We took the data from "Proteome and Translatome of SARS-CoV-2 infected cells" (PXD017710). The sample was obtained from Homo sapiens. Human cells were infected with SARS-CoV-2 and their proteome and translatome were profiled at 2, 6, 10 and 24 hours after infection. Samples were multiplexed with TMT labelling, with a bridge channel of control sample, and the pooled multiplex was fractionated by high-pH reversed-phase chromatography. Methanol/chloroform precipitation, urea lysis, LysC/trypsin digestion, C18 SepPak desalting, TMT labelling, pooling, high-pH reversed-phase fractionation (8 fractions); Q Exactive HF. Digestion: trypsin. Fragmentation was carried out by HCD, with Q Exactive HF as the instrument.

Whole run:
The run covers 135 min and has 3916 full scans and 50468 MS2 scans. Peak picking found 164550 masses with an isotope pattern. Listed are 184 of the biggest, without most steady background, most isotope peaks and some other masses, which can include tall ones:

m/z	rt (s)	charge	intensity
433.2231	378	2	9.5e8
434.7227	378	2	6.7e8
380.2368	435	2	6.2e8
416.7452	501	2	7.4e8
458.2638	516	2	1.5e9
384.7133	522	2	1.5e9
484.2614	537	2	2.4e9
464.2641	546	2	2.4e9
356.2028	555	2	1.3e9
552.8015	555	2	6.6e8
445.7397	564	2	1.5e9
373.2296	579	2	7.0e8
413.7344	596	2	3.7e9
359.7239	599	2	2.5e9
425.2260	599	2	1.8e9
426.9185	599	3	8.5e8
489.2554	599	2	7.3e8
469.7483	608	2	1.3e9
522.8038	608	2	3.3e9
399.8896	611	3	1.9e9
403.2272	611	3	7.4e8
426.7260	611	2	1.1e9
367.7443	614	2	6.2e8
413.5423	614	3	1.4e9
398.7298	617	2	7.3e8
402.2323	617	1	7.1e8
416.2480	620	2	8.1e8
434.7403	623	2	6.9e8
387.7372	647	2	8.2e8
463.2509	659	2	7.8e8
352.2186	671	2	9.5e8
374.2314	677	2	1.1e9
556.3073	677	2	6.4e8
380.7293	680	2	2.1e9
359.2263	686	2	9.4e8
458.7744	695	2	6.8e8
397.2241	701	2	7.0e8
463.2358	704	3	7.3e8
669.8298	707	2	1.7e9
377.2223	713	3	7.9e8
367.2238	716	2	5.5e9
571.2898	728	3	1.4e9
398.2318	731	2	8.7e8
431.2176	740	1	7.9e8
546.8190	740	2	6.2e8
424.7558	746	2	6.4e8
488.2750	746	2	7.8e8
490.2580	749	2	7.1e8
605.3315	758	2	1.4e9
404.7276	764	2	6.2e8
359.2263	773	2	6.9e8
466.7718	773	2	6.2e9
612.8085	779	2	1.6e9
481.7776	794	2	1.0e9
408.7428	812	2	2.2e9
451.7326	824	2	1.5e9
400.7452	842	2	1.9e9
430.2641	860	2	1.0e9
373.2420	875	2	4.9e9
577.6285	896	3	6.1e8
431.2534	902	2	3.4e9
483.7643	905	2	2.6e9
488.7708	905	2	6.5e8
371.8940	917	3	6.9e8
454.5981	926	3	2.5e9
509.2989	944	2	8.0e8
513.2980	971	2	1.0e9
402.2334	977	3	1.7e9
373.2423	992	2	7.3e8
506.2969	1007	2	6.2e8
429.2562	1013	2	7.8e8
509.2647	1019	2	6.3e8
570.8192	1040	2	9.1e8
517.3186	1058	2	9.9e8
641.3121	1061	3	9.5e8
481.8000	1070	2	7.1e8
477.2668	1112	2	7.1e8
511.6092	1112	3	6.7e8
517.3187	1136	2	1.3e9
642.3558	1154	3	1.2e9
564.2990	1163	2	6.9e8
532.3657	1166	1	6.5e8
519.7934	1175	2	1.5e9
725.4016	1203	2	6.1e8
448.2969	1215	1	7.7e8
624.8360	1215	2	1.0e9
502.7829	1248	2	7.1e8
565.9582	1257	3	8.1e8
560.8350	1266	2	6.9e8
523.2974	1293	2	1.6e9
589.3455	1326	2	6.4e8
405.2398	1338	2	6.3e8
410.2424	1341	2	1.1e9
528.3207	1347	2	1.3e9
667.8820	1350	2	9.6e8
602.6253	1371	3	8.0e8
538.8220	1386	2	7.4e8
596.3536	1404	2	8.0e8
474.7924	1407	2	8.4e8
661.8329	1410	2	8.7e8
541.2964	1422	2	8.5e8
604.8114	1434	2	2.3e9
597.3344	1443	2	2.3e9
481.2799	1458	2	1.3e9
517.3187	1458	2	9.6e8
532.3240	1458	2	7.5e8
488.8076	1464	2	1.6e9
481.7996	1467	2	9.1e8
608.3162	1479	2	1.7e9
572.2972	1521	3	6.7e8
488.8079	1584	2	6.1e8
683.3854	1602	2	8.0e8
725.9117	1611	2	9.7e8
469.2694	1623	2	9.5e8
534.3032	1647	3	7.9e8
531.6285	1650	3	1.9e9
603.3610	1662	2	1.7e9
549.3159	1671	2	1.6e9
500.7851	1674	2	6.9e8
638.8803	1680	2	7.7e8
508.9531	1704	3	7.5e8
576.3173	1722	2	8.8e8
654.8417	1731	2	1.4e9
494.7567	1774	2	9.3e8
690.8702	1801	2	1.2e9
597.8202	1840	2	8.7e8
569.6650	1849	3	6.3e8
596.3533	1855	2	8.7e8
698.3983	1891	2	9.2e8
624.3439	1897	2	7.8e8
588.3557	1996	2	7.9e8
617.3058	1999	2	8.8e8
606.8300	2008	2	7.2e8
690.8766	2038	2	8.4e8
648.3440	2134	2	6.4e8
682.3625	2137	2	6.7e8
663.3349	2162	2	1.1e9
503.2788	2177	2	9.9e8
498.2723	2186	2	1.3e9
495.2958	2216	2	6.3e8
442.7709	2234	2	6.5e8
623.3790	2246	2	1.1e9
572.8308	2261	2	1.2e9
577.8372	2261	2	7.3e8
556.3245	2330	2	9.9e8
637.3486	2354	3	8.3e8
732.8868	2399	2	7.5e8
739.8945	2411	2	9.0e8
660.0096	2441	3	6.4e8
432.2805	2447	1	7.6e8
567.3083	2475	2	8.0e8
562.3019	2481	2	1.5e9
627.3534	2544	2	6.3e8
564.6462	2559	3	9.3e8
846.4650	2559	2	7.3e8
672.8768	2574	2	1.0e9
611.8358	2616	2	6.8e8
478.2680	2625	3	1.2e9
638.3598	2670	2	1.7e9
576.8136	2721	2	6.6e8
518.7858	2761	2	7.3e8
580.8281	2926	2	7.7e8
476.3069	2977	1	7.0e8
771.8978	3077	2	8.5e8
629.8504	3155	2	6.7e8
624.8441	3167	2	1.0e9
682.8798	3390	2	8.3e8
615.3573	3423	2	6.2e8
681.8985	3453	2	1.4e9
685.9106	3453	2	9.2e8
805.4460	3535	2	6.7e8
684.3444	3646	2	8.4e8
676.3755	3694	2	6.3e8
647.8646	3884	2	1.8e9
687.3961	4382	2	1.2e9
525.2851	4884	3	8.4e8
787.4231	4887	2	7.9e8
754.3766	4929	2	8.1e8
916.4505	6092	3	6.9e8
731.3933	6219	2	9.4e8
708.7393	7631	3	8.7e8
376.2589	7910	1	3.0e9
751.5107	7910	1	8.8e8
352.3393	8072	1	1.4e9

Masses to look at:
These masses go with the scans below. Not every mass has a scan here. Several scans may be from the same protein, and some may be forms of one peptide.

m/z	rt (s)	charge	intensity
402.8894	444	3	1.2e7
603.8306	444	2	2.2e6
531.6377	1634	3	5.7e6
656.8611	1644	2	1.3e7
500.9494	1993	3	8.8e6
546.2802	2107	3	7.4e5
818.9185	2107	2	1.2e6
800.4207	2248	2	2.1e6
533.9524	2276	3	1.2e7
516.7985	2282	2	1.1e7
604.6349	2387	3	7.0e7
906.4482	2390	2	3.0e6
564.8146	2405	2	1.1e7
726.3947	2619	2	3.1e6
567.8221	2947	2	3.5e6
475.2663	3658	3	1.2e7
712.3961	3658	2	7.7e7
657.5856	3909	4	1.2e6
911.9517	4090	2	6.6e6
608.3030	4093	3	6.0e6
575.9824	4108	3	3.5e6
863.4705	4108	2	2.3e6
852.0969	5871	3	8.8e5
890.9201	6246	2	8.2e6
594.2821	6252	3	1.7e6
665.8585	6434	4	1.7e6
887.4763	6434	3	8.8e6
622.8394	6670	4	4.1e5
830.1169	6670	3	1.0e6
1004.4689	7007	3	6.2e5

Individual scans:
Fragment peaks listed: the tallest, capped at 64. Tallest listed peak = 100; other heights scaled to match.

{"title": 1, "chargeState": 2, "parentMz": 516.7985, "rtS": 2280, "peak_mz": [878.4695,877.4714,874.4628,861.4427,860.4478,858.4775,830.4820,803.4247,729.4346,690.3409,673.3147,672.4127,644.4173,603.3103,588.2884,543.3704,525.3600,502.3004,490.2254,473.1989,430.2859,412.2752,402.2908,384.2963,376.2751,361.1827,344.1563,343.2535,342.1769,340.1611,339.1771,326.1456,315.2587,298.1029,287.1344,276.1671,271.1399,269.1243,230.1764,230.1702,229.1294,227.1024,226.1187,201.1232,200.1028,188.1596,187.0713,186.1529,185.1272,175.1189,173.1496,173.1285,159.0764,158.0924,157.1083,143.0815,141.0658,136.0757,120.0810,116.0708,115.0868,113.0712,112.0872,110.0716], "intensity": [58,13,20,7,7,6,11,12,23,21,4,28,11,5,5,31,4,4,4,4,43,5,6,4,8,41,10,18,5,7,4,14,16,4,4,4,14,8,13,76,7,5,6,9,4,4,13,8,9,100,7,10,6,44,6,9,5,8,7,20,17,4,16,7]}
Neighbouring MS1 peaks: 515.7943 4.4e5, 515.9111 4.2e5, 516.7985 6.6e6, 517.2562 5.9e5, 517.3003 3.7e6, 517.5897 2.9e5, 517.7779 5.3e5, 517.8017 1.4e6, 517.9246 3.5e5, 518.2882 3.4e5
Peaks accounted for: 175.1189 -> y1; 361.1827 -> y3; 490.2254 -> y4; 603.3103 -> y5; 690.3409 -> y6; 343.2535 -> b1; 430.2859 -> b2; 543.3704 -> b3; 672.4127 -> b4; 729.4346 -> b5; 858.4775 -> b6; 157.1083 -> y1-H2O; 158.0924 -> y1-NH3; 287.1344 -> y2-NH3; 344.1563 -> y3-NH3; 473.1989 -> y4-NH3; 673.3147 -> y6-NH3; 412.2752 -> b2-H2O; 525.3600 -> b3-H2O; 315.2587 -> a1; 402.2908 -> a2; 644.4173 -> a4; 830.4820 -> a6; 159.0764 -> int. EG-CO; 173.1285 -> int. SL-CO; 187.0713 -> int. EG; 201.1232 -> int. SL; 112.0872 -> imm. R-NH3; 230.1702 -> intact tag
First choice: (tmt)-LSLEGER (near certain)
Protein: Nuclear pore complex protein Nup214 (NUP214, P35658)

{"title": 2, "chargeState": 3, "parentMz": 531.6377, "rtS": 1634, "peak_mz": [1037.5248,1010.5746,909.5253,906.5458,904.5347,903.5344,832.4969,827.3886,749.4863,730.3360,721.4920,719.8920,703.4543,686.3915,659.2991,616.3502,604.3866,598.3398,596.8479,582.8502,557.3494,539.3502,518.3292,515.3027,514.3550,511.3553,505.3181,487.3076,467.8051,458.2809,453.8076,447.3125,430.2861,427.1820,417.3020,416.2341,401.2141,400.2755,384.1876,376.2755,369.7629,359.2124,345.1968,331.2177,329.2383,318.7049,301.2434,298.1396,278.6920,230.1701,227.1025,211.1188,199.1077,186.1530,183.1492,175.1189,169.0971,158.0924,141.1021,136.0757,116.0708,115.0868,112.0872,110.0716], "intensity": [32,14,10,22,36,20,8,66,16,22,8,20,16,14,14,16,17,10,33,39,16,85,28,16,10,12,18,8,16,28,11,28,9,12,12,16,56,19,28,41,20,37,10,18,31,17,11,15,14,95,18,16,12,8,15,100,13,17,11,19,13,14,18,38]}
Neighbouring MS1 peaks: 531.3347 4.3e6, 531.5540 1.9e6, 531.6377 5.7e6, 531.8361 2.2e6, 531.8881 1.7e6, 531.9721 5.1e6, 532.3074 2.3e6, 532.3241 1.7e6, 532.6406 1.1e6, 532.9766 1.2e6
Peaks accounted for: 175.1189 -> y1; 401.2141 -> y3; 659.2991 -> y5; 730.3360 -> y6; 827.3886 -> y7; 1037.5248 -> y9; 329.2383 -> b1; 400.2755 -> b2; 278.6920 -> b3(2+); 467.8051 -> b7(2+); 596.8479 -> b9(2+); 158.0924 -> y1-NH3; 384.1876 -> y3-NH3; 539.3502 -> b3-NH3; 318.7049 -> b4-NH3(2+); 749.4863 -> b5-NH3; 301.2434 -> a1; 298.1396 -> int. PAE; 427.1820 -> int. PAEE; 112.0872 -> imm. R-NH3; 230.1701 -> intact tag
First choice: (tmt)-VARPLPAEEPER (near certain)
Protein: DNA (cytosine-5)-methyltransferase 1 (DNMT1, P26358)

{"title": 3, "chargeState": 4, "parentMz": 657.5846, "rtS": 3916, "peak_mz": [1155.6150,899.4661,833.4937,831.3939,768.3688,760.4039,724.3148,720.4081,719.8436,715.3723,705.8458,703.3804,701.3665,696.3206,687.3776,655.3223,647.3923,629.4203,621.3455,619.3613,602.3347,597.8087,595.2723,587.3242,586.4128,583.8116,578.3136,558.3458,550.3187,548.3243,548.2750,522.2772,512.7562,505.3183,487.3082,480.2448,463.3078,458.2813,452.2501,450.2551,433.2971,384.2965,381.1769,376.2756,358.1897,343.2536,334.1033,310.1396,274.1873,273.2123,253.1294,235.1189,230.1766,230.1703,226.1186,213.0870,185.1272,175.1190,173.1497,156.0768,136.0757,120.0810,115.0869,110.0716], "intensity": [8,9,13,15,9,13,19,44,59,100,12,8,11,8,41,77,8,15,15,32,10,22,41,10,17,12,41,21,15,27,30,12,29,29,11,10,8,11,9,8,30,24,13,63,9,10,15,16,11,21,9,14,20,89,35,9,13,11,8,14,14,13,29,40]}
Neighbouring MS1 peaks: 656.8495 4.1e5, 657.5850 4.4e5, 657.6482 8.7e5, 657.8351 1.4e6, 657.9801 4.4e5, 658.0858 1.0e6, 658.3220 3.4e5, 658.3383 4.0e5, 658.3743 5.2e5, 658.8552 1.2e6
Peaks accounted for: 376.2756 -> y1; 505.3183 -> y2; 619.3613 -> y3; 720.4081 -> y4; 833.4937 -> y5; 450.2551 -> b2; 578.3136 -> b3; 715.3723 -> b4; 358.1897 -> b4(2+); 512.7562 -> b7(2+); 548.2750 -> b8(2+); 597.8087 -> b9(2+); 655.3223 -> b10(2+); 719.8436 -> b11(2+); 768.3688 -> b12(2+); 487.3082 -> y2-H2O; 602.3347 -> y3-NH3; 703.3804 -> y4-NH3; 550.3187 -> a3; 687.3776 -> a4; 213.0870 -> int. PD; 226.1186 -> int. PQ; 235.1189 -> int. HP; 310.1396 -> int. PPD; 381.1769 -> int. PPDA; 480.2448 -> int. PPDAV; 595.2723 -> int. PPDAVD; 110.0716 -> imm. H; 136.0757 -> imm. Y; 230.1703 -> intact tag
First choice: (tmt)-YGQHPPDAVDEPQMLTNEK(tmt) (near certain)
Protein: DNA (cytosine-5)-methyltransferase 1 (DNMT1, P26358)

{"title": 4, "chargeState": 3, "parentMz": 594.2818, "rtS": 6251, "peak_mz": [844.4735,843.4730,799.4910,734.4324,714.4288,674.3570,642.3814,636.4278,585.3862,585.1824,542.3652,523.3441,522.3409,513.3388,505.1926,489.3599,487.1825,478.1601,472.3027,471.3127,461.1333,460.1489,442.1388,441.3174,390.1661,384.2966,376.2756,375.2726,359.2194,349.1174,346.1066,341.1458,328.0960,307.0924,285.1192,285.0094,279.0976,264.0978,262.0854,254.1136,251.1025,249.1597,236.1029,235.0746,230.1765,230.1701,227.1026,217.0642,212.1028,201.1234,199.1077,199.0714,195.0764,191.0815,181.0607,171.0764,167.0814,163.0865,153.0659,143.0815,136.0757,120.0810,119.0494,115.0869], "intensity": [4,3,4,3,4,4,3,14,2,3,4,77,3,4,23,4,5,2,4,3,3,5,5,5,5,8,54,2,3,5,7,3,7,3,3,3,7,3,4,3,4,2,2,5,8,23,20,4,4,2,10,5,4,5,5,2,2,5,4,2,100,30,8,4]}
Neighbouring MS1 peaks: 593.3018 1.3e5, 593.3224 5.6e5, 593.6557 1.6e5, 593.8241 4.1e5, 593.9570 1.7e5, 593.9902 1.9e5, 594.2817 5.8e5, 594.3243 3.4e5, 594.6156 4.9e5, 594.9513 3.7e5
Peaks accounted for: 376.2756 -> y1; 523.3441 -> y2; 636.4278 -> y3; 799.4910 -> y4; 478.1601 -> b4; 199.0714 -> b2-H2O; 346.1066 -> b3-H2O; 460.1489 -> b4-H2O; 461.1333 -> b4-NH3; 199.1077 -> int. PE-CO; 212.1028 -> int. NP; 217.0642 -> int. SM(ox)-H2O; 227.1026 -> int. PE; 235.0746 -> int. SM(ox); 251.1025 -> int. YD-CO; 262.0854 -> int. M(ox)N; 279.0976 -> int. YD; 341.1458 -> int. NPE; 349.1174 -> int. SM(ox)N; 390.1661 -> int. PEY; 505.1926 -> int. PEYD; 120.0810 -> imm. F; 136.0757 -> imm. Y; 230.1701 -> intact tag
First choice: (ac)-SSM(ox)NPEYDYLFK(tmt) (very likely)
Protein: Ras-related protein Rab-1A (RAB1A, P62820)

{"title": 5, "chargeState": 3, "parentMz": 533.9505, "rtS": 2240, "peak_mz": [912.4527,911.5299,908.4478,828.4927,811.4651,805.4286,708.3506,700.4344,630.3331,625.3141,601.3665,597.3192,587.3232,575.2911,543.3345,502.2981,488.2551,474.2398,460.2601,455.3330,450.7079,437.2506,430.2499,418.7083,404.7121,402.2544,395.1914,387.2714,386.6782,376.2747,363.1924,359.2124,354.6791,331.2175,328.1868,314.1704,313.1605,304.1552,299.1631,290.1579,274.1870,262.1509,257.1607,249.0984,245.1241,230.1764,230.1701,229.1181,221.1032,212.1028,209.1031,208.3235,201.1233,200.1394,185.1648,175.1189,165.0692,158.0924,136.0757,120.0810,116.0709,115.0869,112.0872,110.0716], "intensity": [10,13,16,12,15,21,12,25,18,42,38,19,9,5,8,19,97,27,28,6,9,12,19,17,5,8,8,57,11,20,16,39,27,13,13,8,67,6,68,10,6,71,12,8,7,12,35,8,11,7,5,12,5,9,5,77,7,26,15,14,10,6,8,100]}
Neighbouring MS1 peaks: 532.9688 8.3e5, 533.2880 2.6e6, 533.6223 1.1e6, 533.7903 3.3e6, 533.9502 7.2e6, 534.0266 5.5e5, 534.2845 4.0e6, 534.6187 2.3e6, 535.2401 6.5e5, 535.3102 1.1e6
Peaks accounted for: 175.1189 -> y1; 274.1870 -> y2; 387.2714 -> y3; 502.2981 -> y4; 601.3665 -> y5; 700.4344 -> y6; 828.4927 -> y7; 359.2124 -> b1; 488.2551 -> b2; 625.3141 -> b3; 313.1605 -> b3(2+); 386.6782 -> b4(2+); 450.7079 -> b5(2+); 158.0924 -> y1-NH3; 257.1607 -> y2-NH3; 811.4651 -> y7-NH3; 911.5299 -> y8-CH4SO; 304.1552 -> b3-H2O(2+); 708.3506 -> b4-CH4SO; 331.2175 -> a1; 460.2601 -> a2; 597.3192 -> a3; 201.1233 -> int. DL-CO; 229.1181 -> int. DL; 314.1704 -> int. VVD; 328.1868 -> int. VDL; 474.2398 -> int. M(ox)QVV; 110.0716 -> imm. H; 112.0872 -> imm. R-NH3; 230.1701 -> intact tag
First choice: (tmt)-EEHM(ox)QVVDLVR (near certain)
Protein: Na(+)/H(+) exchange regulatory cofactor NHE-RF3 (PDZK1, Q5T2W1)

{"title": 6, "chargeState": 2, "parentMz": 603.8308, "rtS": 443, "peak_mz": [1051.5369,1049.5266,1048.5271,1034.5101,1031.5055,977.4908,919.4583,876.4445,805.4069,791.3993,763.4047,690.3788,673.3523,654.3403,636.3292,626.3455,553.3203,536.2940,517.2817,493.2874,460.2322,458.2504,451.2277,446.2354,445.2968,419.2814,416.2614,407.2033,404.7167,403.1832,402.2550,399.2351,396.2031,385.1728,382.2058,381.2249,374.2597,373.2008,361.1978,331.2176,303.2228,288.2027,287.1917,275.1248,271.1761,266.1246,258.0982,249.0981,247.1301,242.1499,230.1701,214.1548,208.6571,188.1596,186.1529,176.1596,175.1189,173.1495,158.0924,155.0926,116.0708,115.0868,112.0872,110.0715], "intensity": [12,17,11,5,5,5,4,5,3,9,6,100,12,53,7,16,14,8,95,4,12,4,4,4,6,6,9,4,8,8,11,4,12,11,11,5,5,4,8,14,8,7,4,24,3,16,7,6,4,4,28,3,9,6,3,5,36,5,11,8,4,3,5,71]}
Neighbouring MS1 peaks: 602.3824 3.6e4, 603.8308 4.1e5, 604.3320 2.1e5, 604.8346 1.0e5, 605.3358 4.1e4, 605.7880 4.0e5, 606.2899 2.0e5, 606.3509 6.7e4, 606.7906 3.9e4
Peaks accounted for: 175.1189 -> y1; 288.2027 -> y2; 416.2614 -> y3; 553.3203 -> y4; 690.3788 -> y5; 805.4069 -> y6; 876.4445 -> y7; 331.2176 -> b1; 402.2550 -> b2; 517.2817 -> b3; 654.3403 -> b4; 791.3993 -> b5; 396.2031 -> b5(2+); 919.4583 -> b6; 460.2322 -> b6(2+); 158.0924 -> y1-NH3; 271.1761 -> y2-NH3; 399.2351 -> y3-NH3; 536.2940 -> y4-NH3; 673.3523 -> y5-NH3; 636.3292 -> b4-H2O; 451.2277 -> b6-H2O(2+); 303.2228 -> a1; 374.2597 -> a2; 626.3455 -> a4; 763.4047 -> a5; 214.1548 -> int. QL-CO; 242.1499 -> int. QL; 247.1301 -> int. HH-CO; 266.1246 -> int. HQ; 275.1248 -> int. HH; 403.1832 -> int. HHQ; 110.0715 -> imm. H; 112.0872 -> imm. R-NH3; 230.1701 -> intact tag
First choice: (tmt)-TADHHQLR (near certain)
Protein: Plakophilin-3 (PKP3, Q9Y446)

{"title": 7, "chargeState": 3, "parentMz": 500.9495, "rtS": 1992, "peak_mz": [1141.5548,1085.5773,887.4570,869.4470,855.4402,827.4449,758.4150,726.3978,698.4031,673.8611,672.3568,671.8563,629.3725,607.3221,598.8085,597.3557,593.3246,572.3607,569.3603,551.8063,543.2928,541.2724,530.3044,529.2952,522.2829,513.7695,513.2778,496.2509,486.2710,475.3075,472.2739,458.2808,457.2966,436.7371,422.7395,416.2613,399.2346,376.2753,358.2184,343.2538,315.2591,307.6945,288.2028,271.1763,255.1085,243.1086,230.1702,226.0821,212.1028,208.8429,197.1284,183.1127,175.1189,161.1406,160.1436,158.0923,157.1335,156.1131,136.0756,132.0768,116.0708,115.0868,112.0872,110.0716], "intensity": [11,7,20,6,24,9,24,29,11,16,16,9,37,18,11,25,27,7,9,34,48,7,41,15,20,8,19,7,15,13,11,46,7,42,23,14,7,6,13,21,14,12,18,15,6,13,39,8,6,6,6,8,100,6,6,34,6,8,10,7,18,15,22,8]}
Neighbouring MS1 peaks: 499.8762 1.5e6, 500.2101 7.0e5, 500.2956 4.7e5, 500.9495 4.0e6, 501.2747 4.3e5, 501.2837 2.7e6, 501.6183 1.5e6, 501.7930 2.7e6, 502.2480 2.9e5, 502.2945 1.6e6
Peaks accounted for: 175.1189 -> y1; 288.2028 -> y2; 416.2613 -> y3; 530.3044 -> y4; 629.3725 -> y5; 758.4150 -> y6; 887.4570 -> y7; 522.2829 -> y8(2+); 343.2538 -> b1; 458.2808 -> b2; 307.6945 -> b3(2+); 436.7371 -> b5(2+); 486.2710 -> b6(2+); 1085.5773 -> b7; 543.2928 -> b7(2+); 607.3221 -> b8(2+); 158.0923 -> y1-NH3; 271.1763 -> y2-NH3; 399.2346 -> y3-NH3; 513.2778 -> y4-NH3; 869.4470 -> y7-H2O; 513.7695 -> y8-NH3(2+); 1141.5548 -> y9-NH3; 597.3557 -> b3-NH3; 726.3978 -> b4-NH3; 855.4402 -> b5-NH3; 598.8085 -> b8-NH3(2+); 315.2591 -> a1; 243.1086 -> int. NQ; 112.0872 -> imm. R-NH3; 230.1702 -> intact tag
First choice: (tmt)-IDREEVNQLR (near certain)
Protein: Protocadherin-7 (PCDH7, O60245)

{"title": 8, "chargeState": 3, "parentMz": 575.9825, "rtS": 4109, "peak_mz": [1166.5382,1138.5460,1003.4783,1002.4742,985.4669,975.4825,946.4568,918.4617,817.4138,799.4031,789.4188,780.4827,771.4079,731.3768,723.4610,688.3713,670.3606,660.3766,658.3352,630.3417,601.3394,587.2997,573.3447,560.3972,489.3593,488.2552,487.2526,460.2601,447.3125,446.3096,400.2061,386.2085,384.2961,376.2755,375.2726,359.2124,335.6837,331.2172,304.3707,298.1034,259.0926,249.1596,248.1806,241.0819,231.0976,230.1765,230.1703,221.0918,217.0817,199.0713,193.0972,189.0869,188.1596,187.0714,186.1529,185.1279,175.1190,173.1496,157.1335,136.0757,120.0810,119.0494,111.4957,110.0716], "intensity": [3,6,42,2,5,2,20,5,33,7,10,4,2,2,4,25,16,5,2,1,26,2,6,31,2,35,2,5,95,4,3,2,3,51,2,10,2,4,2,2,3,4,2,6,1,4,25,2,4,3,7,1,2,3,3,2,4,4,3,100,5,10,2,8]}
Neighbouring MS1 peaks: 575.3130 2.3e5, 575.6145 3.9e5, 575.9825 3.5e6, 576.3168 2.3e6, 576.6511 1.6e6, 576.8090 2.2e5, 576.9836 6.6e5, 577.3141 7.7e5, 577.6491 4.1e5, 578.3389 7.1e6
Peaks accounted for: 376.2755 -> y1; 447.3125 -> y2; 560.3972 -> y3; 723.4610 -> y4; 780.4827 -> y5; 359.2124 -> b1; 488.2552 -> b2; 601.3394 -> b3; 688.3713 -> b4; 817.4138 -> b5; 946.4568 -> b6; 1003.4783 -> b7; 1166.5382 -> b8; 670.3606 -> b4-H2O; 799.4031 -> b5-H2O; 985.4669 -> b7-H2O; 331.2172 -> a1; 460.2601 -> a2; 573.3447 -> a3; 660.3766 -> a4; 789.4188 -> a5; 918.4617 -> a6; 975.4825 -> a7; 1138.5460 -> a8; 157.1335 -> int. LA-CO; 185.1279 -> int. LA; 187.0714 -> int. EG; 189.0869 -> int. SE-CO; 193.0972 -> int. GY-CO; 199.0713 -> int. SE-H2O; 217.0817 -> int. SE; 221.0918 -> int. GY; 231.0976 -> int. EE-CO; 241.0819 -> int. EE-H2O; 259.0926 -> int. EE; 136.0757 -> imm. Y; 230.1703 -> intact tag
First choice: (tmt)-EELSEEGYLAK(tmt) (near certain)
Protein: DNA (cytosine-5)-methyltransferase 1 (DNMT1, P26358)

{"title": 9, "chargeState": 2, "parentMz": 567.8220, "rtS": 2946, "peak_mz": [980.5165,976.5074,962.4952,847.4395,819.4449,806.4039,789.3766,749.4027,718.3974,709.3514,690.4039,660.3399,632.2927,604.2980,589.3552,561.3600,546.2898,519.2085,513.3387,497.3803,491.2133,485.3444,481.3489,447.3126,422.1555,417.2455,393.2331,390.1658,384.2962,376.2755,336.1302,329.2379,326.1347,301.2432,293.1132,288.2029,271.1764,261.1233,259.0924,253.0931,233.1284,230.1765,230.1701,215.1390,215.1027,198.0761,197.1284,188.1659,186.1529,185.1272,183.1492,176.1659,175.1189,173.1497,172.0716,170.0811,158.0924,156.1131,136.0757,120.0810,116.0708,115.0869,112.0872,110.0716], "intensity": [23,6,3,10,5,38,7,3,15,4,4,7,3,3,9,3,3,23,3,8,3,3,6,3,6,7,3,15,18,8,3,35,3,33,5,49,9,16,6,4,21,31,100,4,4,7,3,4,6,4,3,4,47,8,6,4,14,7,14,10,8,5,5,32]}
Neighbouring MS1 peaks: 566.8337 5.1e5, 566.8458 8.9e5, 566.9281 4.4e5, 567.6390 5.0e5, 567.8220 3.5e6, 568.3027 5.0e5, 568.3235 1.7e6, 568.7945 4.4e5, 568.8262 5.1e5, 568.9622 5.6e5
Peaks accounted for: 175.1189 -> y1; 288.2029 -> y2; 417.2455 -> y3; 546.2898 -> y4; 709.3514 -> y5; 806.4039 -> y6; 329.2379 -> b1; 589.3552 -> b3; 718.3974 -> b4; 847.4395 -> b5; 158.0924 -> y1-NH3; 271.1764 -> y2-NH3; 789.3766 -> y6-NH3; 301.2432 -> a1; 561.3600 -> a3; 690.4039 -> a4; 819.4449 -> a5; 390.1658 -> int. PYE; 422.1555 -> int. YEE; 519.2085 -> int. PYEE; 632.2927 -> int. PYEEI; 112.0872 -> imm. R-NH3; 136.0757 -> imm. Y; 230.1701 -> intact tag
First choice: (tmt)-VPYEEIR (near certain)
Protein: Protein diaphanous homolog 3 (DIAPH3, Q9NSV4)

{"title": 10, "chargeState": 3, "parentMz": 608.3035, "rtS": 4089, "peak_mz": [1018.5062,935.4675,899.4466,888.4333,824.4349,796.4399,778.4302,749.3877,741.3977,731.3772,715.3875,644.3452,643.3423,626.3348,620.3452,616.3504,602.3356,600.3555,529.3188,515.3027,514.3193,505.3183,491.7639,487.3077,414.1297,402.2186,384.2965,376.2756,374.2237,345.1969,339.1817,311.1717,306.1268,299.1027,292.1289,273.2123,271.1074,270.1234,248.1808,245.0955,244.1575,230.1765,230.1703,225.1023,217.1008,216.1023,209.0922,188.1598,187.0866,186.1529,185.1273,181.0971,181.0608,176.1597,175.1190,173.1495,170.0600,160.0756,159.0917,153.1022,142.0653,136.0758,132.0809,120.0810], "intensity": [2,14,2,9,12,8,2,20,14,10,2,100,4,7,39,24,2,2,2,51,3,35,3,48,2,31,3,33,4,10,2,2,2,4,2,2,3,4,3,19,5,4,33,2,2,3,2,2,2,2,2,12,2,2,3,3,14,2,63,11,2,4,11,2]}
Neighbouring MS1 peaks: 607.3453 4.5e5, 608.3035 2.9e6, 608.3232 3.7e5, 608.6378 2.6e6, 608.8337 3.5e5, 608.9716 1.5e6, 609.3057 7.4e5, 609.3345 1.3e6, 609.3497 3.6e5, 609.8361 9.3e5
Peaks accounted for: 376.2756 -> y1; 505.3183 -> y2; 620.3452 -> y3; 749.3877 -> y4; 935.4675 -> y5; 345.1969 -> b1; 402.2186 -> b2; 515.3027 -> b3; 644.3452 -> b4; 741.3977 -> b5; 888.4333 -> b6; 244.1575 -> y2-H2O(2+); 602.3356 -> y3-H2O; 731.3772 -> y4-H2O; 1018.5062 -> y6-CH4SO; 626.3348 -> b4-H2O; 824.4349 -> b6-CH4SO; 374.2237 -> a2; 487.3077 -> a3; 616.3504 -> a4; 217.1008 -> int. PM(ox)-CO; 245.0955 -> int. PM(ox); 159.0917 -> imm. W; 230.1703 -> intact tag
First choice: (tmt)-DGIEPM(ox)WEDEK(tmt) (near certain)
Protein: Eukaryotic translation initiation factor 4E (EIF4E, P06730)

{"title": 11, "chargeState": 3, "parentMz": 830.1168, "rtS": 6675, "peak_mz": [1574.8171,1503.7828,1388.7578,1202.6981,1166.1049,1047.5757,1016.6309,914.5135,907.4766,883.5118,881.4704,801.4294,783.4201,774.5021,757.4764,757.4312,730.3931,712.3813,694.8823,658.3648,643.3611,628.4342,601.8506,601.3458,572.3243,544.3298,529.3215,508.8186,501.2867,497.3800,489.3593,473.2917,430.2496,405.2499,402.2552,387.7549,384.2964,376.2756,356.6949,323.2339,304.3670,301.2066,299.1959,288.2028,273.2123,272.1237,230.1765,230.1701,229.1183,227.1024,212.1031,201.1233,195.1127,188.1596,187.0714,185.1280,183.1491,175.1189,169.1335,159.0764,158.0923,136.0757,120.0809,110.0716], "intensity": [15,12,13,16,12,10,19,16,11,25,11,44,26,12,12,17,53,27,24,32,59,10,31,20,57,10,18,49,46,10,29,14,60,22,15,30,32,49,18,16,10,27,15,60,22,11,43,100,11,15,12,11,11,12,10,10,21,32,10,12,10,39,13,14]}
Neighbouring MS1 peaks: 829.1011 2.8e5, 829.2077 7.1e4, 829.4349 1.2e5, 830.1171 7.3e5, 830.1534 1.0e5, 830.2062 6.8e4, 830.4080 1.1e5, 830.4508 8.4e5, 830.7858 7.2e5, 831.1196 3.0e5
Peaks accounted for: 376.2756 -> y1; 489.3593 -> y2; 323.2339 -> y3(2+); 774.5021 -> y4; 387.7549 -> y4(2+); 1016.6309 -> y6; 508.8186 -> y6(2+); 1202.6981 -> y8; 601.8506 -> y8(2+); 1388.7578 -> y10; 694.8823 -> y10(2+); 1503.7828 -> y11; 1574.8171 -> y12; 301.2066 -> b1; 430.2496 -> b2; 501.2867 -> b3; 572.3243 -> b4; 643.3611 -> b5; 730.3931 -> b6; 801.4294 -> b7; 914.5135 -> b8; 628.4342 -> y3-NH3; 757.4764 -> y4-NH3; 712.3813 -> b6-H2O; 783.4201 -> b7-H2O; 273.2123 -> a1; 402.2552 -> a2; 473.2917 -> a3; 544.3298 -> a4; 159.0764 -> int. AS; 185.1280 -> int. AL; 187.0714 -> int. AD; 201.1233 -> int. DL-CO; 229.1183 -> int. DL; 272.1237 -> int. EAA; 230.1701 -> intact tag
First choice: (tmt)-AEAAASALADADADLEERLK(tmt) (near certain)
Protein: Charged multivesicular body protein 2a (CHMP2A, O43633)

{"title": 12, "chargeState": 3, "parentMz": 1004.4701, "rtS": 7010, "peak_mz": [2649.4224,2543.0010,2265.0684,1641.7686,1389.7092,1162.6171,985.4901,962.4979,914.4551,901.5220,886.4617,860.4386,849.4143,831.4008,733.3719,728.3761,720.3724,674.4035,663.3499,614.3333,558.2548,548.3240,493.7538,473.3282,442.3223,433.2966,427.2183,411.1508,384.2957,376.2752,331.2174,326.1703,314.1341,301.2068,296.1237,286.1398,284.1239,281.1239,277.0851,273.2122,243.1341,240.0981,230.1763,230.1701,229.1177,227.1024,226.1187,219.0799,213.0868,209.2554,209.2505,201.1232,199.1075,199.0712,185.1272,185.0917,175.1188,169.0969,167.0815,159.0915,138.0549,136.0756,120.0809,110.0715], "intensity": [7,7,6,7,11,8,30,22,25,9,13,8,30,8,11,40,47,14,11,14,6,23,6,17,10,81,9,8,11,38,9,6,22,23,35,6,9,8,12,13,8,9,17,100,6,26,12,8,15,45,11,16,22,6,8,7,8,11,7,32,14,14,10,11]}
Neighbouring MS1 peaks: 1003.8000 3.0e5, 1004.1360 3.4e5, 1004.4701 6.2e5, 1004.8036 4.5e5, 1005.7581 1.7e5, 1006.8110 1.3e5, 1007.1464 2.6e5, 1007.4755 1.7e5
Peaks accounted for: 376.2752 -> y1; 433.2966 -> y2; 548.3240 -> y3; 663.3499 -> y4; 720.3724 -> y5; 849.4143 -> y6; 962.4979 -> y7; 1162.6171 -> y9; 301.2068 -> b1; 614.3333 -> b4; 728.3761 -> b5; 914.4551 -> b6; 985.4901 -> b7; 831.4008 -> y6-H2O; 273.2122 -> a1; 886.4617 -> a6; 167.0815 -> int. PS-H2O; 185.0917 -> int. PS; 199.1075 -> int. PE-CO; 201.1232 -> int. SL; 213.0868 -> int. DP; 219.0799 -> int. AM(ox); 227.1024 -> int. PE; 243.1341 -> int. LE; 277.0851 -> int. M(ox)E; 296.1237 -> int. PSE-H2O; 314.1341 -> int. PSE; 427.2183 -> int. PESL; 159.0915 -> imm. W; 230.1701 -> intact tag
First choice: (tmt)-APSENWAM(ox)EGGMDPESLLEGDDGK(tmt) isolated at M+2 (toss-up) or (tmt)-APSENWAMEGGM(ox)DPESLLEGDDGK(tmt) isolated at M+2 (toss-up)
Protein: DNA (cytosine-5)-methyltransferase 1 (DNMT1, P26358)

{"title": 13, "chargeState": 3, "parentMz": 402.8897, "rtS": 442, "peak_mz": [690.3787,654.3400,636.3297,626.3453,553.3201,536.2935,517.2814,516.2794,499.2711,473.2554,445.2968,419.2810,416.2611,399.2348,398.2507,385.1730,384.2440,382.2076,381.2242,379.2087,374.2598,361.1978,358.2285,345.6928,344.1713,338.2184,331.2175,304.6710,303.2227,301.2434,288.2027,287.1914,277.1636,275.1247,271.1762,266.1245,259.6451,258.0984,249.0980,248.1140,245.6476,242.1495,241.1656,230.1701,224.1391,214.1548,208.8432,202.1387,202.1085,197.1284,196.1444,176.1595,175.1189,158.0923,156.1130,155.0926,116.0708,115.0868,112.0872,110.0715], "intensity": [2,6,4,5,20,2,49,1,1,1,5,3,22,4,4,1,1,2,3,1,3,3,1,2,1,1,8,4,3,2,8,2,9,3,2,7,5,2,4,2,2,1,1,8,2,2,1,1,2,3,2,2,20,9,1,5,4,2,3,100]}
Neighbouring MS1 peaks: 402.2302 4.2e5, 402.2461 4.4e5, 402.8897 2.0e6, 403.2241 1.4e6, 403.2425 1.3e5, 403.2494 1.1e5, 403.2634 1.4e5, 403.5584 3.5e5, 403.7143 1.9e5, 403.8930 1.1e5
Same neutral mass as scan 6, in a different charge state and at about the same time. Recurring here: scan 6's b1, b3, b4, y1, y2, y3, y4 and y5.
Peaks accounted for: 175.1189 -> y1; 288.2027 -> y2; 416.2611 -> y3; 553.3201 -> y4; 277.1636 -> y4(2+); 690.3787 -> y5; 345.6928 -> y5(2+); 331.2175 -> b1; 517.2814 -> b3; 654.3400 -> b4; 158.0923 -> y1-NH3; 271.1762 -> y2-NH3; 398.2507 -> y3-H2O; 399.2348 -> y3-NH3; 536.2935 -> y4-NH3; 384.2440 -> b2-H2O; 499.2711 -> b3-H2O; 636.3297 -> b4-H2O; 303.2227 -> a1; 374.2598 -> a2; 626.3453 -> a4; 214.1548 -> int. QL-CO; 242.1495 -> int. QL; 266.1245 -> int. HQ; 275.1247 -> int. HH; 379.2087 -> int. HQL; 110.0715 -> imm. H; 112.0872 -> imm. R-NH3; 230.1701 -> intact tag
First choice: (tmt)-TADHHQLR (near certain)
Protein: Plakophilin-3 (PKP3, Q9Y446)

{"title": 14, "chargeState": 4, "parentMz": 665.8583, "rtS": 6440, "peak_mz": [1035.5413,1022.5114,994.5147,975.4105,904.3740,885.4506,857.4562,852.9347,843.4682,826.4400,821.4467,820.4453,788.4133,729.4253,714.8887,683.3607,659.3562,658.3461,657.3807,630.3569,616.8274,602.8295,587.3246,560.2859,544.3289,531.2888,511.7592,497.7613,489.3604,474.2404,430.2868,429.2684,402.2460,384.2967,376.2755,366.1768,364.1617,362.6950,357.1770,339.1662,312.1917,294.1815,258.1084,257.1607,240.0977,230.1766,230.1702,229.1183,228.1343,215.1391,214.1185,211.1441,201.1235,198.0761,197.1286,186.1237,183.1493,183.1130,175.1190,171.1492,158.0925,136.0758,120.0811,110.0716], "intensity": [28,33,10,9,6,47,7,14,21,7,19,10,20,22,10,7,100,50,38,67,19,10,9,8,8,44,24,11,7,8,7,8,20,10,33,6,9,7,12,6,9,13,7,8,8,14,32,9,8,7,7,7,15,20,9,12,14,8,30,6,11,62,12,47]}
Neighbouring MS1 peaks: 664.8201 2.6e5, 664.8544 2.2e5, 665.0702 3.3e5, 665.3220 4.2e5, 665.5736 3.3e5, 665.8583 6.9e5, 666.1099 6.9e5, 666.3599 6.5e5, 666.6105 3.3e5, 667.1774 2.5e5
Peaks accounted for: 175.1190 -> y1; 402.2460 -> y3; 531.2888 -> y4; 630.3569 -> y5; 729.4253 -> y6; 843.4682 -> y7; 714.8887 -> y12(2+); 430.2868 -> b2; 544.3289 -> b3; 659.3562 -> b4; 885.4506 -> b6; 1022.5114 -> b7; 511.7592 -> b7(2+); 560.2859 -> b8(2+); 616.8274 -> b9(2+); 788.4133 -> b12(2+); 852.9347 -> b13(2+); 158.0925 -> y1-NH3; 257.1607 -> y2-NH3; 826.4400 -> y7-NH3; 658.3461 -> b10-H2O(2+); 857.4562 -> a6; 994.5147 -> a7; 183.1493 -> int. PL-CO; 186.1237 -> int. NV-CO; 197.1286 -> int. LT-H2O; 201.1235 -> int. VE-CO; 211.1441 -> int. PL; 214.1185 -> int. NV; 215.1391 -> int. LT; 228.1343 -> int. IN; 229.1183 -> int. VE; 240.0977 -> int. EQ-H2O; 258.1084 -> int. EQ; 294.1815 -> int. PLT-H2O; 312.1917 -> int. PLT; 339.1662 -> int. ELN-H2O; 357.1770 -> int. ELN; 364.1617 -> int. PEH; 683.3607 -> int. PLTLEE; 110.0716 -> imm. H; 230.1702 -> intact tag
First choice: (tmt)-SINDPEHPLTLEELNVVEQVR (near certain)
Protein: Cytosolic iron-sulfur assembly component 2B (CIAO2B, Q9Y3D0)

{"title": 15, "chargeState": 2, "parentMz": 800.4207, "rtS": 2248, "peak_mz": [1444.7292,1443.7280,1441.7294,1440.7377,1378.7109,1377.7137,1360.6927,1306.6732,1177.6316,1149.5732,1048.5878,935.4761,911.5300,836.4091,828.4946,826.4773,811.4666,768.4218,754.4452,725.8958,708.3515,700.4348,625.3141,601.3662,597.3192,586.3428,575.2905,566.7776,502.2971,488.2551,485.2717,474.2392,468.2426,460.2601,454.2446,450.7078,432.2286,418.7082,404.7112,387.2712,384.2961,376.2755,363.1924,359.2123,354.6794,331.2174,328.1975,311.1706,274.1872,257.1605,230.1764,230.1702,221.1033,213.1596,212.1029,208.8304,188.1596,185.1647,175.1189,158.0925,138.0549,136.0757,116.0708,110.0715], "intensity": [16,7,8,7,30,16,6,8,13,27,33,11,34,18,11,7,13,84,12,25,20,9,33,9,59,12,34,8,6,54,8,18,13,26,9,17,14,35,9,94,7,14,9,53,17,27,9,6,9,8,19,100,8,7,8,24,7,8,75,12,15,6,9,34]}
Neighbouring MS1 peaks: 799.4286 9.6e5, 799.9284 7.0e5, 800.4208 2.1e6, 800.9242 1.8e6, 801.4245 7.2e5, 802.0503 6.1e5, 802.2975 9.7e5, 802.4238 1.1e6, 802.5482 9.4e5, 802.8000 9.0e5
Same neutral mass as scan 5, at another charge and at about the same time. Shared peaks include scan 5's b5(2+), y1, y2, y3, y4, y5, y6 and y7.
Peaks accounted for: 175.1189 -> y1; 274.1872 -> y2; 387.2712 -> y3; 502.2971 -> y4; 601.3662 -> y5; 700.4348 -> y6; 828.4946 -> y7; 359.2123 -> b1; 488.2551 -> b2; 625.3141 -> b3; 450.7078 -> b5(2+); 158.0925 -> y1-NH3; 257.1605 -> y2-NH3; 485.2717 -> y4-NH3; 811.4666 -> y7-NH3; 911.5300 -> y8-CH4SO; 1048.5878 -> y9-CH4SO; 1177.6316 -> y10-CH4SO; 708.3515 -> b4-CH4SO; 836.4091 -> b5-CH4SO; 935.4761 -> b6-CH4SO; 1149.5732 -> b8-CH4SO; 331.2174 -> a1; 460.2601 -> a2; 597.3192 -> a3; 768.4218 -> parent-CH4SO(2+); 185.1647 -> int. LV-CO; 213.1596 -> int. LV; 474.2392 -> int. M(ox)QVV; 110.0715 -> imm. H; 230.1702 -> intact tag
First choice: (tmt)-EEHM(ox)QVVDLVR (near certain)
Protein: Na(+)/H(+) exchange regulatory cofactor NHE-RF3 (PDZK1, Q5T2W1)

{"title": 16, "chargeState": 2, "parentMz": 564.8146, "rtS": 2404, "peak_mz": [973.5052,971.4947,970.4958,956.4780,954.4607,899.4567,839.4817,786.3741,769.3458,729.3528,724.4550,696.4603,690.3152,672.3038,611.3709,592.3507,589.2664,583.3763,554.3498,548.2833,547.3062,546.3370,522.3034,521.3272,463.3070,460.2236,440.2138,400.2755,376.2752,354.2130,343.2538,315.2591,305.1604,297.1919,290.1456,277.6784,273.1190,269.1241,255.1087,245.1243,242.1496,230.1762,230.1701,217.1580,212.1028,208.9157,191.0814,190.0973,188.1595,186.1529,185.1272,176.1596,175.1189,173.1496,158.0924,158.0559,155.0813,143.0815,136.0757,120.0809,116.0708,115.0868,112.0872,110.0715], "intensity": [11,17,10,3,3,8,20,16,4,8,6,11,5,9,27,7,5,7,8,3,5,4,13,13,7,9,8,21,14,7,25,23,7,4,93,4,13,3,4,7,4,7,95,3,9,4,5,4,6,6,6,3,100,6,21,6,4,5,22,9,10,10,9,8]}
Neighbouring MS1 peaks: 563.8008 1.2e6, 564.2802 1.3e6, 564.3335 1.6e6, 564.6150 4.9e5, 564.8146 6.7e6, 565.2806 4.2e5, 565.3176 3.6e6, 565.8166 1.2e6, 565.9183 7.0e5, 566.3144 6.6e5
Peaks accounted for: 175.1189 -> y1; 290.1456 -> y2; 729.3528 -> y7; 786.3741 -> y8; 343.2538 -> b1; 400.2755 -> b2; 554.3498 -> b4; 611.3709 -> b5; 724.4550 -> b6; 839.4817 -> b7; 158.0924 -> y1-NH3; 273.1190 -> y2-NH3; 769.3458 -> y8-NH3; 315.2591 -> a1; 583.3763 -> a5; 696.4603 -> a6; 155.0813 -> int. GP; 212.1028 -> int. GPG; 269.1241 -> int. GPGG; 440.2138 -> int. PGGLD; 112.0872 -> imm. R-NH3; 230.1701 -> intact tag
First choice: (tmt)-LGPGGLDDR (near certain)
Protein: Plakophilin-3 (PKP3, Q9Y446)

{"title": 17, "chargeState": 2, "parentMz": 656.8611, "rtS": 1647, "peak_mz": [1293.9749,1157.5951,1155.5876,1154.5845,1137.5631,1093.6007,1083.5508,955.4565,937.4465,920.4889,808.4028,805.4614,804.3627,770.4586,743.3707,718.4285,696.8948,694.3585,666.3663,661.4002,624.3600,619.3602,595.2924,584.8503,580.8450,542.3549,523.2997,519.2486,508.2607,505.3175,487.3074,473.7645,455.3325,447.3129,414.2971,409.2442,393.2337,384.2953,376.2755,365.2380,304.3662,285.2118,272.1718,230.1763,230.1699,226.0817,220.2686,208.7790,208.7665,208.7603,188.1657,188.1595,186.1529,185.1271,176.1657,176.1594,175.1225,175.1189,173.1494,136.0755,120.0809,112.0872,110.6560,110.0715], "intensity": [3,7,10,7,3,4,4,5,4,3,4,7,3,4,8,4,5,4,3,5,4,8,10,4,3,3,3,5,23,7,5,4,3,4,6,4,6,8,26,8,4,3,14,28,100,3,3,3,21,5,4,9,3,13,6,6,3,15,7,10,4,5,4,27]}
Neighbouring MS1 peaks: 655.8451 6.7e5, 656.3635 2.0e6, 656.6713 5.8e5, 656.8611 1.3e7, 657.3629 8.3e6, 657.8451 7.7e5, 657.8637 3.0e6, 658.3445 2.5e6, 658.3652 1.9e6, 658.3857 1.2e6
Peaks accounted for: 376.2755 -> y1; 505.3175 -> y2; 619.3602 -> y3; 718.4285 -> y4; 805.4614 -> y5; 920.4889 -> y6; 393.2337 -> b1; 508.2607 -> b2; 595.2924 -> b3; 694.3585 -> b4; 808.4028 -> b5; 937.4465 -> b6; 487.3074 -> y2-H2O; 365.2380 -> a1; 666.3663 -> a4; 136.0755 -> imm. Y; 230.1699 -> intact tag
First choice: (tmt)-YDSVNEK(tmt) (near certain)
Protein: Protocadherin-7 (PCDH7, O60245)

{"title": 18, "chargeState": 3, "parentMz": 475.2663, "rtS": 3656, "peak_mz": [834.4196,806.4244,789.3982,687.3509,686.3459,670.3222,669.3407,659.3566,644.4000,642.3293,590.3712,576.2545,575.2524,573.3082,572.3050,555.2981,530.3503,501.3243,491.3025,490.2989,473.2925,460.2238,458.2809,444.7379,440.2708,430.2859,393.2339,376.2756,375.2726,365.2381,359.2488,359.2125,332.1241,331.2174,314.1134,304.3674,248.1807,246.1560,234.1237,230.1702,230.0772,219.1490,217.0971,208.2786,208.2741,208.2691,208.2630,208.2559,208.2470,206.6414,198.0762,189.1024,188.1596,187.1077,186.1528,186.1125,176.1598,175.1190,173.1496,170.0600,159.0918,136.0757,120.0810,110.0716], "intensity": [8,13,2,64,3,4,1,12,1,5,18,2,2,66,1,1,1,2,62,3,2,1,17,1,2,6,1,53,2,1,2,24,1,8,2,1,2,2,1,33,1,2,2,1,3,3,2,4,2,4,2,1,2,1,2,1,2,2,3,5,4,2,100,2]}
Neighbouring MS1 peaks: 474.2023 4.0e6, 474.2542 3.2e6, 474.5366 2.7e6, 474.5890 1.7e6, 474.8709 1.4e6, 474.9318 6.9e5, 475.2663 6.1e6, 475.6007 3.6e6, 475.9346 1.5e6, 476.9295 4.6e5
Peaks accounted for: 376.2756 -> y1; 491.3025 -> y2; 246.1560 -> y2(2+); 590.3712 -> y3; 359.2125 -> b1; 458.2809 -> b2; 573.3082 -> b3; 687.3509 -> b4; 834.4196 -> b5; 359.2488 -> y1-NH3; 473.2925 -> y2-H2O; 440.2708 -> b2-H2O; 555.2981 -> b3-H2O; 669.3407 -> b4-H2O; 670.3222 -> b4-NH3; 331.2174 -> a1; 430.2859 -> a2; 659.3566 -> a4; 806.4244 -> a5; 230.0772 -> int. DN; 120.0810 -> imm. F; 230.1702 -> intact tag
First choice: (tmt)-EVDNFVDK(tmt) (near certain)
Protein: Coatomer subunit delta (ARCN1, P48444)

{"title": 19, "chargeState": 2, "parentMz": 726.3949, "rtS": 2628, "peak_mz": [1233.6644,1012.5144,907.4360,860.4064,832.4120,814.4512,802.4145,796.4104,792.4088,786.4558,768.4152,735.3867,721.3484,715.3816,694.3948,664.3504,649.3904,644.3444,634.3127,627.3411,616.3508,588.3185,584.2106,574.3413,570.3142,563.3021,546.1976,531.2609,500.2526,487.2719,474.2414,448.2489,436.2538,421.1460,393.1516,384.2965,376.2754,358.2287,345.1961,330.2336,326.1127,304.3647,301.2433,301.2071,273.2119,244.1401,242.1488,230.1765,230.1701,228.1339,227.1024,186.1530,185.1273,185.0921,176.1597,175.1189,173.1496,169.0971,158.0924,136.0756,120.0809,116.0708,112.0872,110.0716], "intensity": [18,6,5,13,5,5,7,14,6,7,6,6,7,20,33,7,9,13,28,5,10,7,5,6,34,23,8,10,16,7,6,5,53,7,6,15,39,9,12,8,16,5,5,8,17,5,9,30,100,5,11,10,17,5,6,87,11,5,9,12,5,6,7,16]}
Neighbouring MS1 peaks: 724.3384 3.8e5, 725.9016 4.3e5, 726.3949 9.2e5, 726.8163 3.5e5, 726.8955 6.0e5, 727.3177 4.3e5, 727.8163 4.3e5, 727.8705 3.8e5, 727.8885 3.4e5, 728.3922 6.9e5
Peaks accounted for: 376.2754 -> y1; 345.1961 -> b1; 474.2414 -> b2; 531.2609 -> b3; 644.3444 -> b4; 715.3816 -> b5; 814.4512 -> b6; 574.3413 -> y3-CH4SO; 1012.5144 -> b8-CH4SO; 616.3508 -> a4; 786.4558 -> a6; 694.3948 -> parent-CH4SO(2+); 230.1701 -> intact tag
First choice: (tmt)-DEGLAVM(ox)DK(tmt) (very likely)
Protein: Aspartyl/asparaginyl beta-hydroxylase (ASPH, Q12797)

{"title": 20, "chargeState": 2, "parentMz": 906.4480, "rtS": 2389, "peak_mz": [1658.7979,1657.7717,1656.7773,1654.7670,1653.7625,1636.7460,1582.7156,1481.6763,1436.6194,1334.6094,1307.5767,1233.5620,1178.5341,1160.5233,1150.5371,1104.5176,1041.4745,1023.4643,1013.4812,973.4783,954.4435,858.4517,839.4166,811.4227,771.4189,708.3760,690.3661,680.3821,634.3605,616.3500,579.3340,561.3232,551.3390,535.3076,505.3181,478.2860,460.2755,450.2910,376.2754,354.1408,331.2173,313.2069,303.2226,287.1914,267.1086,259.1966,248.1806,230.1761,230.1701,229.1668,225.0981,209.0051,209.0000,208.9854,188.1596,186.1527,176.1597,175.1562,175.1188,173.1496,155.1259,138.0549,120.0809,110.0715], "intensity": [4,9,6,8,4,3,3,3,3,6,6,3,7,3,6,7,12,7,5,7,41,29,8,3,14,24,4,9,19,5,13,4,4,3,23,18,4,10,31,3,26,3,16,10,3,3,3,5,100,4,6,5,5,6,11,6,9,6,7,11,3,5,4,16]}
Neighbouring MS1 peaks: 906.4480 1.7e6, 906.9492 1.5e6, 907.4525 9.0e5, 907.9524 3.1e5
Peaks accounted for: 376.2754 -> y1; 505.3181 -> y2; 634.3605 -> y3; 771.4189 -> y4; 858.4517 -> y5; 973.4783 -> y6; 1104.5176 -> y7; 1233.5620 -> y8; 1334.6094 -> y9; 1481.6763 -> y10; 331.2173 -> b1; 478.2860 -> b2; 579.3340 -> b3; 708.3760 -> b4; 839.4166 -> b5; 954.4435 -> b6; 1041.4745 -> b7; 1178.5341 -> b8; 1307.5767 -> b9; 1436.6194 -> b10; 616.3500 -> y3-H2O; 460.2755 -> b2-H2O; 561.3232 -> b3-H2O; 690.3661 -> b4-H2O; 1023.4643 -> b7-H2O; 1160.5233 -> b8-H2O; 303.2226 -> a1; 450.2910 -> a2; 551.3390 -> a3; 680.3821 -> a4; 811.4227 -> a5; 1013.4812 -> a7; 1150.5371 -> a8; 225.0981 -> int. SH; 267.1086 -> int. HE; 354.1408 -> int. SHE; 110.0715 -> imm. H; 120.0809 -> imm. F; 230.1701 -> intact tag
First choice: (tmt)-TFTEMDSHEEK(tmt) (near certain)
Protein: Coatomer subunit delta (ARCN1, P48444)

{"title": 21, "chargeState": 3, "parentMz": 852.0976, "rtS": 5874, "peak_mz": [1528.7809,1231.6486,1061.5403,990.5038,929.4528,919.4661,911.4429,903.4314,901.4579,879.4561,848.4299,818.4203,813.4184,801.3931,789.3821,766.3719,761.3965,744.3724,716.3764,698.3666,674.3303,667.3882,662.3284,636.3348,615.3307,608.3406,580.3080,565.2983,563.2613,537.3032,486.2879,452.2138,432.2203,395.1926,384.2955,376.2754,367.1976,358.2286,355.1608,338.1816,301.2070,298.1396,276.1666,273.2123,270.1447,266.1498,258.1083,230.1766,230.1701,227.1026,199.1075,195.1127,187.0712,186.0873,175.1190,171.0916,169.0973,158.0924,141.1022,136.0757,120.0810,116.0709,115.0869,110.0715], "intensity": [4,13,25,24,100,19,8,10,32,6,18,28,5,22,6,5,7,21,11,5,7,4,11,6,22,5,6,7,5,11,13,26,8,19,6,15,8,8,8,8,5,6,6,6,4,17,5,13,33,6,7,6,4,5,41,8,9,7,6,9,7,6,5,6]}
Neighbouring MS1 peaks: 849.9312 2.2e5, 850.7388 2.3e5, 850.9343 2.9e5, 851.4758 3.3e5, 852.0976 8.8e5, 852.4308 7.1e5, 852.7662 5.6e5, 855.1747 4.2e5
Peaks accounted for: 175.1190 -> y1; 432.2203 -> y4; 563.2613 -> y5; 662.3284 -> y6; 761.3965 -> y7; 848.4299 -> y8; 919.4661 -> y9; 990.5038 -> y10; 1061.5403 -> y11; 1231.6486 -> y13; 1528.7809 -> y16; 813.4184 -> y17(2+); 301.2070 -> b1; 358.2286 -> b2; 486.2879 -> b3; 615.3307 -> b4; 744.3724 -> b5; 801.3931 -> b6; 929.4528 -> b7; 158.0924 -> y1-NH3; 901.4579 -> y9-H2O; 911.4429 -> b7-H2O; 273.2123 -> a1; 716.3764 -> a5; 141.1022 -> int. PA-CO; 169.0973 -> int. PA; 186.0873 -> int. GQ; 187.0712 -> int. EG; 195.1127 -> int. PP; 258.1083 -> int. QE; 266.1498 -> int. PPA; 298.1396 -> int. PAE; 355.1608 -> int. PAEG; 395.1926 -> int. PPAE; 452.2138 -> int. PPAEG; 565.2983 -> int. PPAEGL; 230.1701 -> intact tag
First choice: (tmt)-AGQEEGQPPAEGLAAASVVMAADR (near certain)
Protein: Testis-specific Y-encoded-like protein 1 (TSPYL1, Q9H0U9)

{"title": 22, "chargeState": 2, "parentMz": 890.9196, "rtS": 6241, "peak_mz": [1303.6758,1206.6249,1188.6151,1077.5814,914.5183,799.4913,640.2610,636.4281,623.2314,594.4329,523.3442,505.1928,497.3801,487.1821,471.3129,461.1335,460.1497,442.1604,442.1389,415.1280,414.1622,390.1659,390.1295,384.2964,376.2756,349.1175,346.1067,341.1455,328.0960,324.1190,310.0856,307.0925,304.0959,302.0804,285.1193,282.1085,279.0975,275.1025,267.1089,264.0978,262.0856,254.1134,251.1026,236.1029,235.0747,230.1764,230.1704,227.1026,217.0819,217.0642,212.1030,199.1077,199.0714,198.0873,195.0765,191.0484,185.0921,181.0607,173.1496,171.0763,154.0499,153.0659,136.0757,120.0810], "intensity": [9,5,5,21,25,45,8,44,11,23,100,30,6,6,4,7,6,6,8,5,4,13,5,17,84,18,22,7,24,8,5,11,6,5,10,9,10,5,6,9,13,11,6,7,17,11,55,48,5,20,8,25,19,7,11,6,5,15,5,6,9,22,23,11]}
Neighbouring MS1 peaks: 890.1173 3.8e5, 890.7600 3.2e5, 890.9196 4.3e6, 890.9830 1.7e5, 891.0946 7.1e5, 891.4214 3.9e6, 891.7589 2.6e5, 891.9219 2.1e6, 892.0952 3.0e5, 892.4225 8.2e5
The same neutral mass as scan 4, in a different charge state and at about the same time. Shared peaks include scan 4's y1, y2, y3 and y4.
Peaks accounted for: 376.2756 -> y1; 523.3442 -> y2; 636.4281 -> y3; 799.4913 -> y4; 914.5183 -> y5; 1077.5814 -> y6; 1206.6249 -> y7; 1303.6758 -> y8; 217.0819 -> b2; 1188.6151 -> y7-H2O; 199.0714 -> b2-H2O; 346.1067 -> b3-H2O; 414.1622 -> b4-CH4SO; 460.1497 -> b4-H2O; 461.1335 -> b4-NH3; 640.2610 -> b6-CH4SO; 199.1077 -> int. PE-CO; 212.1030 -> int. NP; 217.0642 -> int. SM(ox)-H2O; 227.1026 -> int. PE; 235.0747 -> int. SM(ox); 251.1026 -> int. YD-CO; 262.0856 -> int. M(ox)N; 279.0975 -> int. YD; 341.1455 -> int. NPE; 349.1175 -> int. SM(ox)N; 390.1659 -> int. PEY; 442.1604 -> int. YDY; 505.1928 -> int. PEYD; 120.0810 -> imm. F; 136.0757 -> imm. Y; 230.1704 -> intact tag
First choice: (ac)-SSM(ox)NPEYDYLFK(tmt) (near certain)
Protein: Ras-related protein Rab-1A (RAB1A, P62820)

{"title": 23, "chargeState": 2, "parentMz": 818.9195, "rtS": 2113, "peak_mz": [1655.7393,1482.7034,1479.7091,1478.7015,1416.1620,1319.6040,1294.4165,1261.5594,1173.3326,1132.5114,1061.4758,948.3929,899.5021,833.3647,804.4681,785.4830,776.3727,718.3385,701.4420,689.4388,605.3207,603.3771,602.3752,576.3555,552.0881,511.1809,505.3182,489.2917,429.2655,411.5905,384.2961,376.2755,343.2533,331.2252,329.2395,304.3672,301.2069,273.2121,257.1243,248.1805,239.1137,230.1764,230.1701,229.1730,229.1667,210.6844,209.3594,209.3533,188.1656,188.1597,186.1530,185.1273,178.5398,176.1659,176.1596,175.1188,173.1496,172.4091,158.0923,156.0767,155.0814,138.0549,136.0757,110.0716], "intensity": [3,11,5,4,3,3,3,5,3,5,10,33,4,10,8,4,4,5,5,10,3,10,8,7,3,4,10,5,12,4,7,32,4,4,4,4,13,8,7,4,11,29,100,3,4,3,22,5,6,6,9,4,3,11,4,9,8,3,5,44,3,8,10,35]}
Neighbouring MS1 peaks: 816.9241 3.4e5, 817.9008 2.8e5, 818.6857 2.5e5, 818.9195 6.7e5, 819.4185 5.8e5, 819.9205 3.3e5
Peaks accounted for: 376.2755 -> y1; 505.3182 -> y2; 576.3555 -> y3; 689.4388 -> y4; 804.4681 -> y5; 301.2069 -> b1; 429.2655 -> b2; 718.3385 -> b4; 833.3647 -> b5; 948.3929 -> b6; 1061.4758 -> b7; 1132.5114 -> b8; 1261.5594 -> b9; 1319.6040 -> y9-NH3; 273.2121 -> a1; 230.1701 -> intact tag
First choice: (tmt)-AQC(cam)EDDLAEK(tmt) (near certain)
Protein: Aspartyl/asparaginyl beta-hydroxylase (ASPH, Q12797)

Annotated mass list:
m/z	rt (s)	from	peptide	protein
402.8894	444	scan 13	(tmt)-TADHHQLR	PKP3
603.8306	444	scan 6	(tmt)-TADHHQLR	PKP3
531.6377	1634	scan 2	(tmt)-VARPLPAEEPER	DNMT1
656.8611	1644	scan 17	(tmt)-YDSVNEK(tmt)	PCDH7
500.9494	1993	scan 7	(tmt)-IDREEVNQLR	PCDH7
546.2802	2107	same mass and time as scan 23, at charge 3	(tmt)-AQC(cam)EDDLAEK(tmt)	ASPH
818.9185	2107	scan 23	(tmt)-AQC(cam)EDDLAEK(tmt)	ASPH
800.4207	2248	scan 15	(tmt)-EEHM(ox)QVVDLVR	PDZK1
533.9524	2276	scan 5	(tmt)-EEHM(ox)QVVDLVR	PDZK1
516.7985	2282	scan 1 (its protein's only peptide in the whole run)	(tmt)-LSLEGER	NUP214 (rests on one peptide)
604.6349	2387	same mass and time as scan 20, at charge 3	(tmt)-TFTEMDSHEEK(tmt)	ARCN1
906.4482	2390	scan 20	(tmt)-TFTEMDSHEEK(tmt)	ARCN1
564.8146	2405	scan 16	(tmt)-LGPGGLDDR	PKP3
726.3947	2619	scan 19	(tmt)-DEGLAVM(ox)DK(tmt)	ASPH
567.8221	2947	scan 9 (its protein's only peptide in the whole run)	(tmt)-VPYEEIR	DIAPH3 (rests on one peptide)
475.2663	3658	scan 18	(tmt)-EVDNFVDK(tmt)	ARCN1
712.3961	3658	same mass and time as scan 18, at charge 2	(tmt)-EVDNFVDK(tmt)	ARCN1
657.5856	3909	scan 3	(tmt)-YGQHPPDAVDEPQMLTNEK(tmt)	DNMT1
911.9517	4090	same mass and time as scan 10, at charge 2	(tmt)-DGIEPM(ox)WEDEK(tmt)	EIF4E
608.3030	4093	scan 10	(tmt)-DGIEPM(ox)WEDEK(tmt)	EIF4E
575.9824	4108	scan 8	(tmt)-EELSEEGYLAK(tmt)	DNMT1
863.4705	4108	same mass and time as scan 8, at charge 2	(tmt)-EELSEEGYLAK(tmt)	DNMT1
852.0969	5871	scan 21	(tmt)-AGQEEGQPPAEGLAAASVVMAADR	TSPYL1
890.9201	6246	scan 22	(ac)-SSM(ox)NPEYDYLFK(tmt)	RAB1A
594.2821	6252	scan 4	(ac)-SSM(ox)NPEYDYLFK(tmt)	RAB1A
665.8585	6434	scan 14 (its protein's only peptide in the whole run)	(tmt)-SINDPEHPLTLEELNVVEQVR	CIAO2B (rests on one peptide)
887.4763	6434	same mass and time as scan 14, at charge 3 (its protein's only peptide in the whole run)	(tmt)-SINDPEHPLTLEELNVVEQVR	CIAO2B (rests on one peptide)
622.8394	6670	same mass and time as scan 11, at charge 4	(tmt)-AEAAASALADADADLEERLK(tmt)	CHMP2A
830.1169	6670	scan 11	(tmt)-AEAAASALADADADLEERLK(tmt)	CHMP2A
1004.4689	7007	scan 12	(tmt)-APSENWAM(ox)EGGMDPESLLEGDDGK(tmt) isolated at M+2 (site uncertain)	DNMT1

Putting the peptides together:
- Scans 2, 3, 8 and 12: 4 peptides of DNA (cytosine-5)-methyltransferase 1 (DNMT1, P26358). These scans cover residues 71-81, 213-224, 367-385 and 838-861 of its 1616 residues.
- Scans 6, 13 and 16: 2 peptides of Plakophilin-3 (PKP3, Q9Y446). These scans cover residues 186-194 and 666-673 of its 797 residues.
- Scans 7 and 17: 2 peptides of Protocadherin-7 (PCDH7, O60245). These scans cover residues 373-382 and 964-970 of its 1069 residues.
- Scans 18 and 20: 2 peptides of Coatomer subunit delta (ARCN1, P48444). These scans cover residues 132-142 and 234-241 of its 511 residues.
- Scans 19 and 23: 2 peptides of Aspartyl/asparaginyl beta-hydroxylase (ASPH, Q12797). These scans cover residues 382-391 and 599-607 of its 758 residues.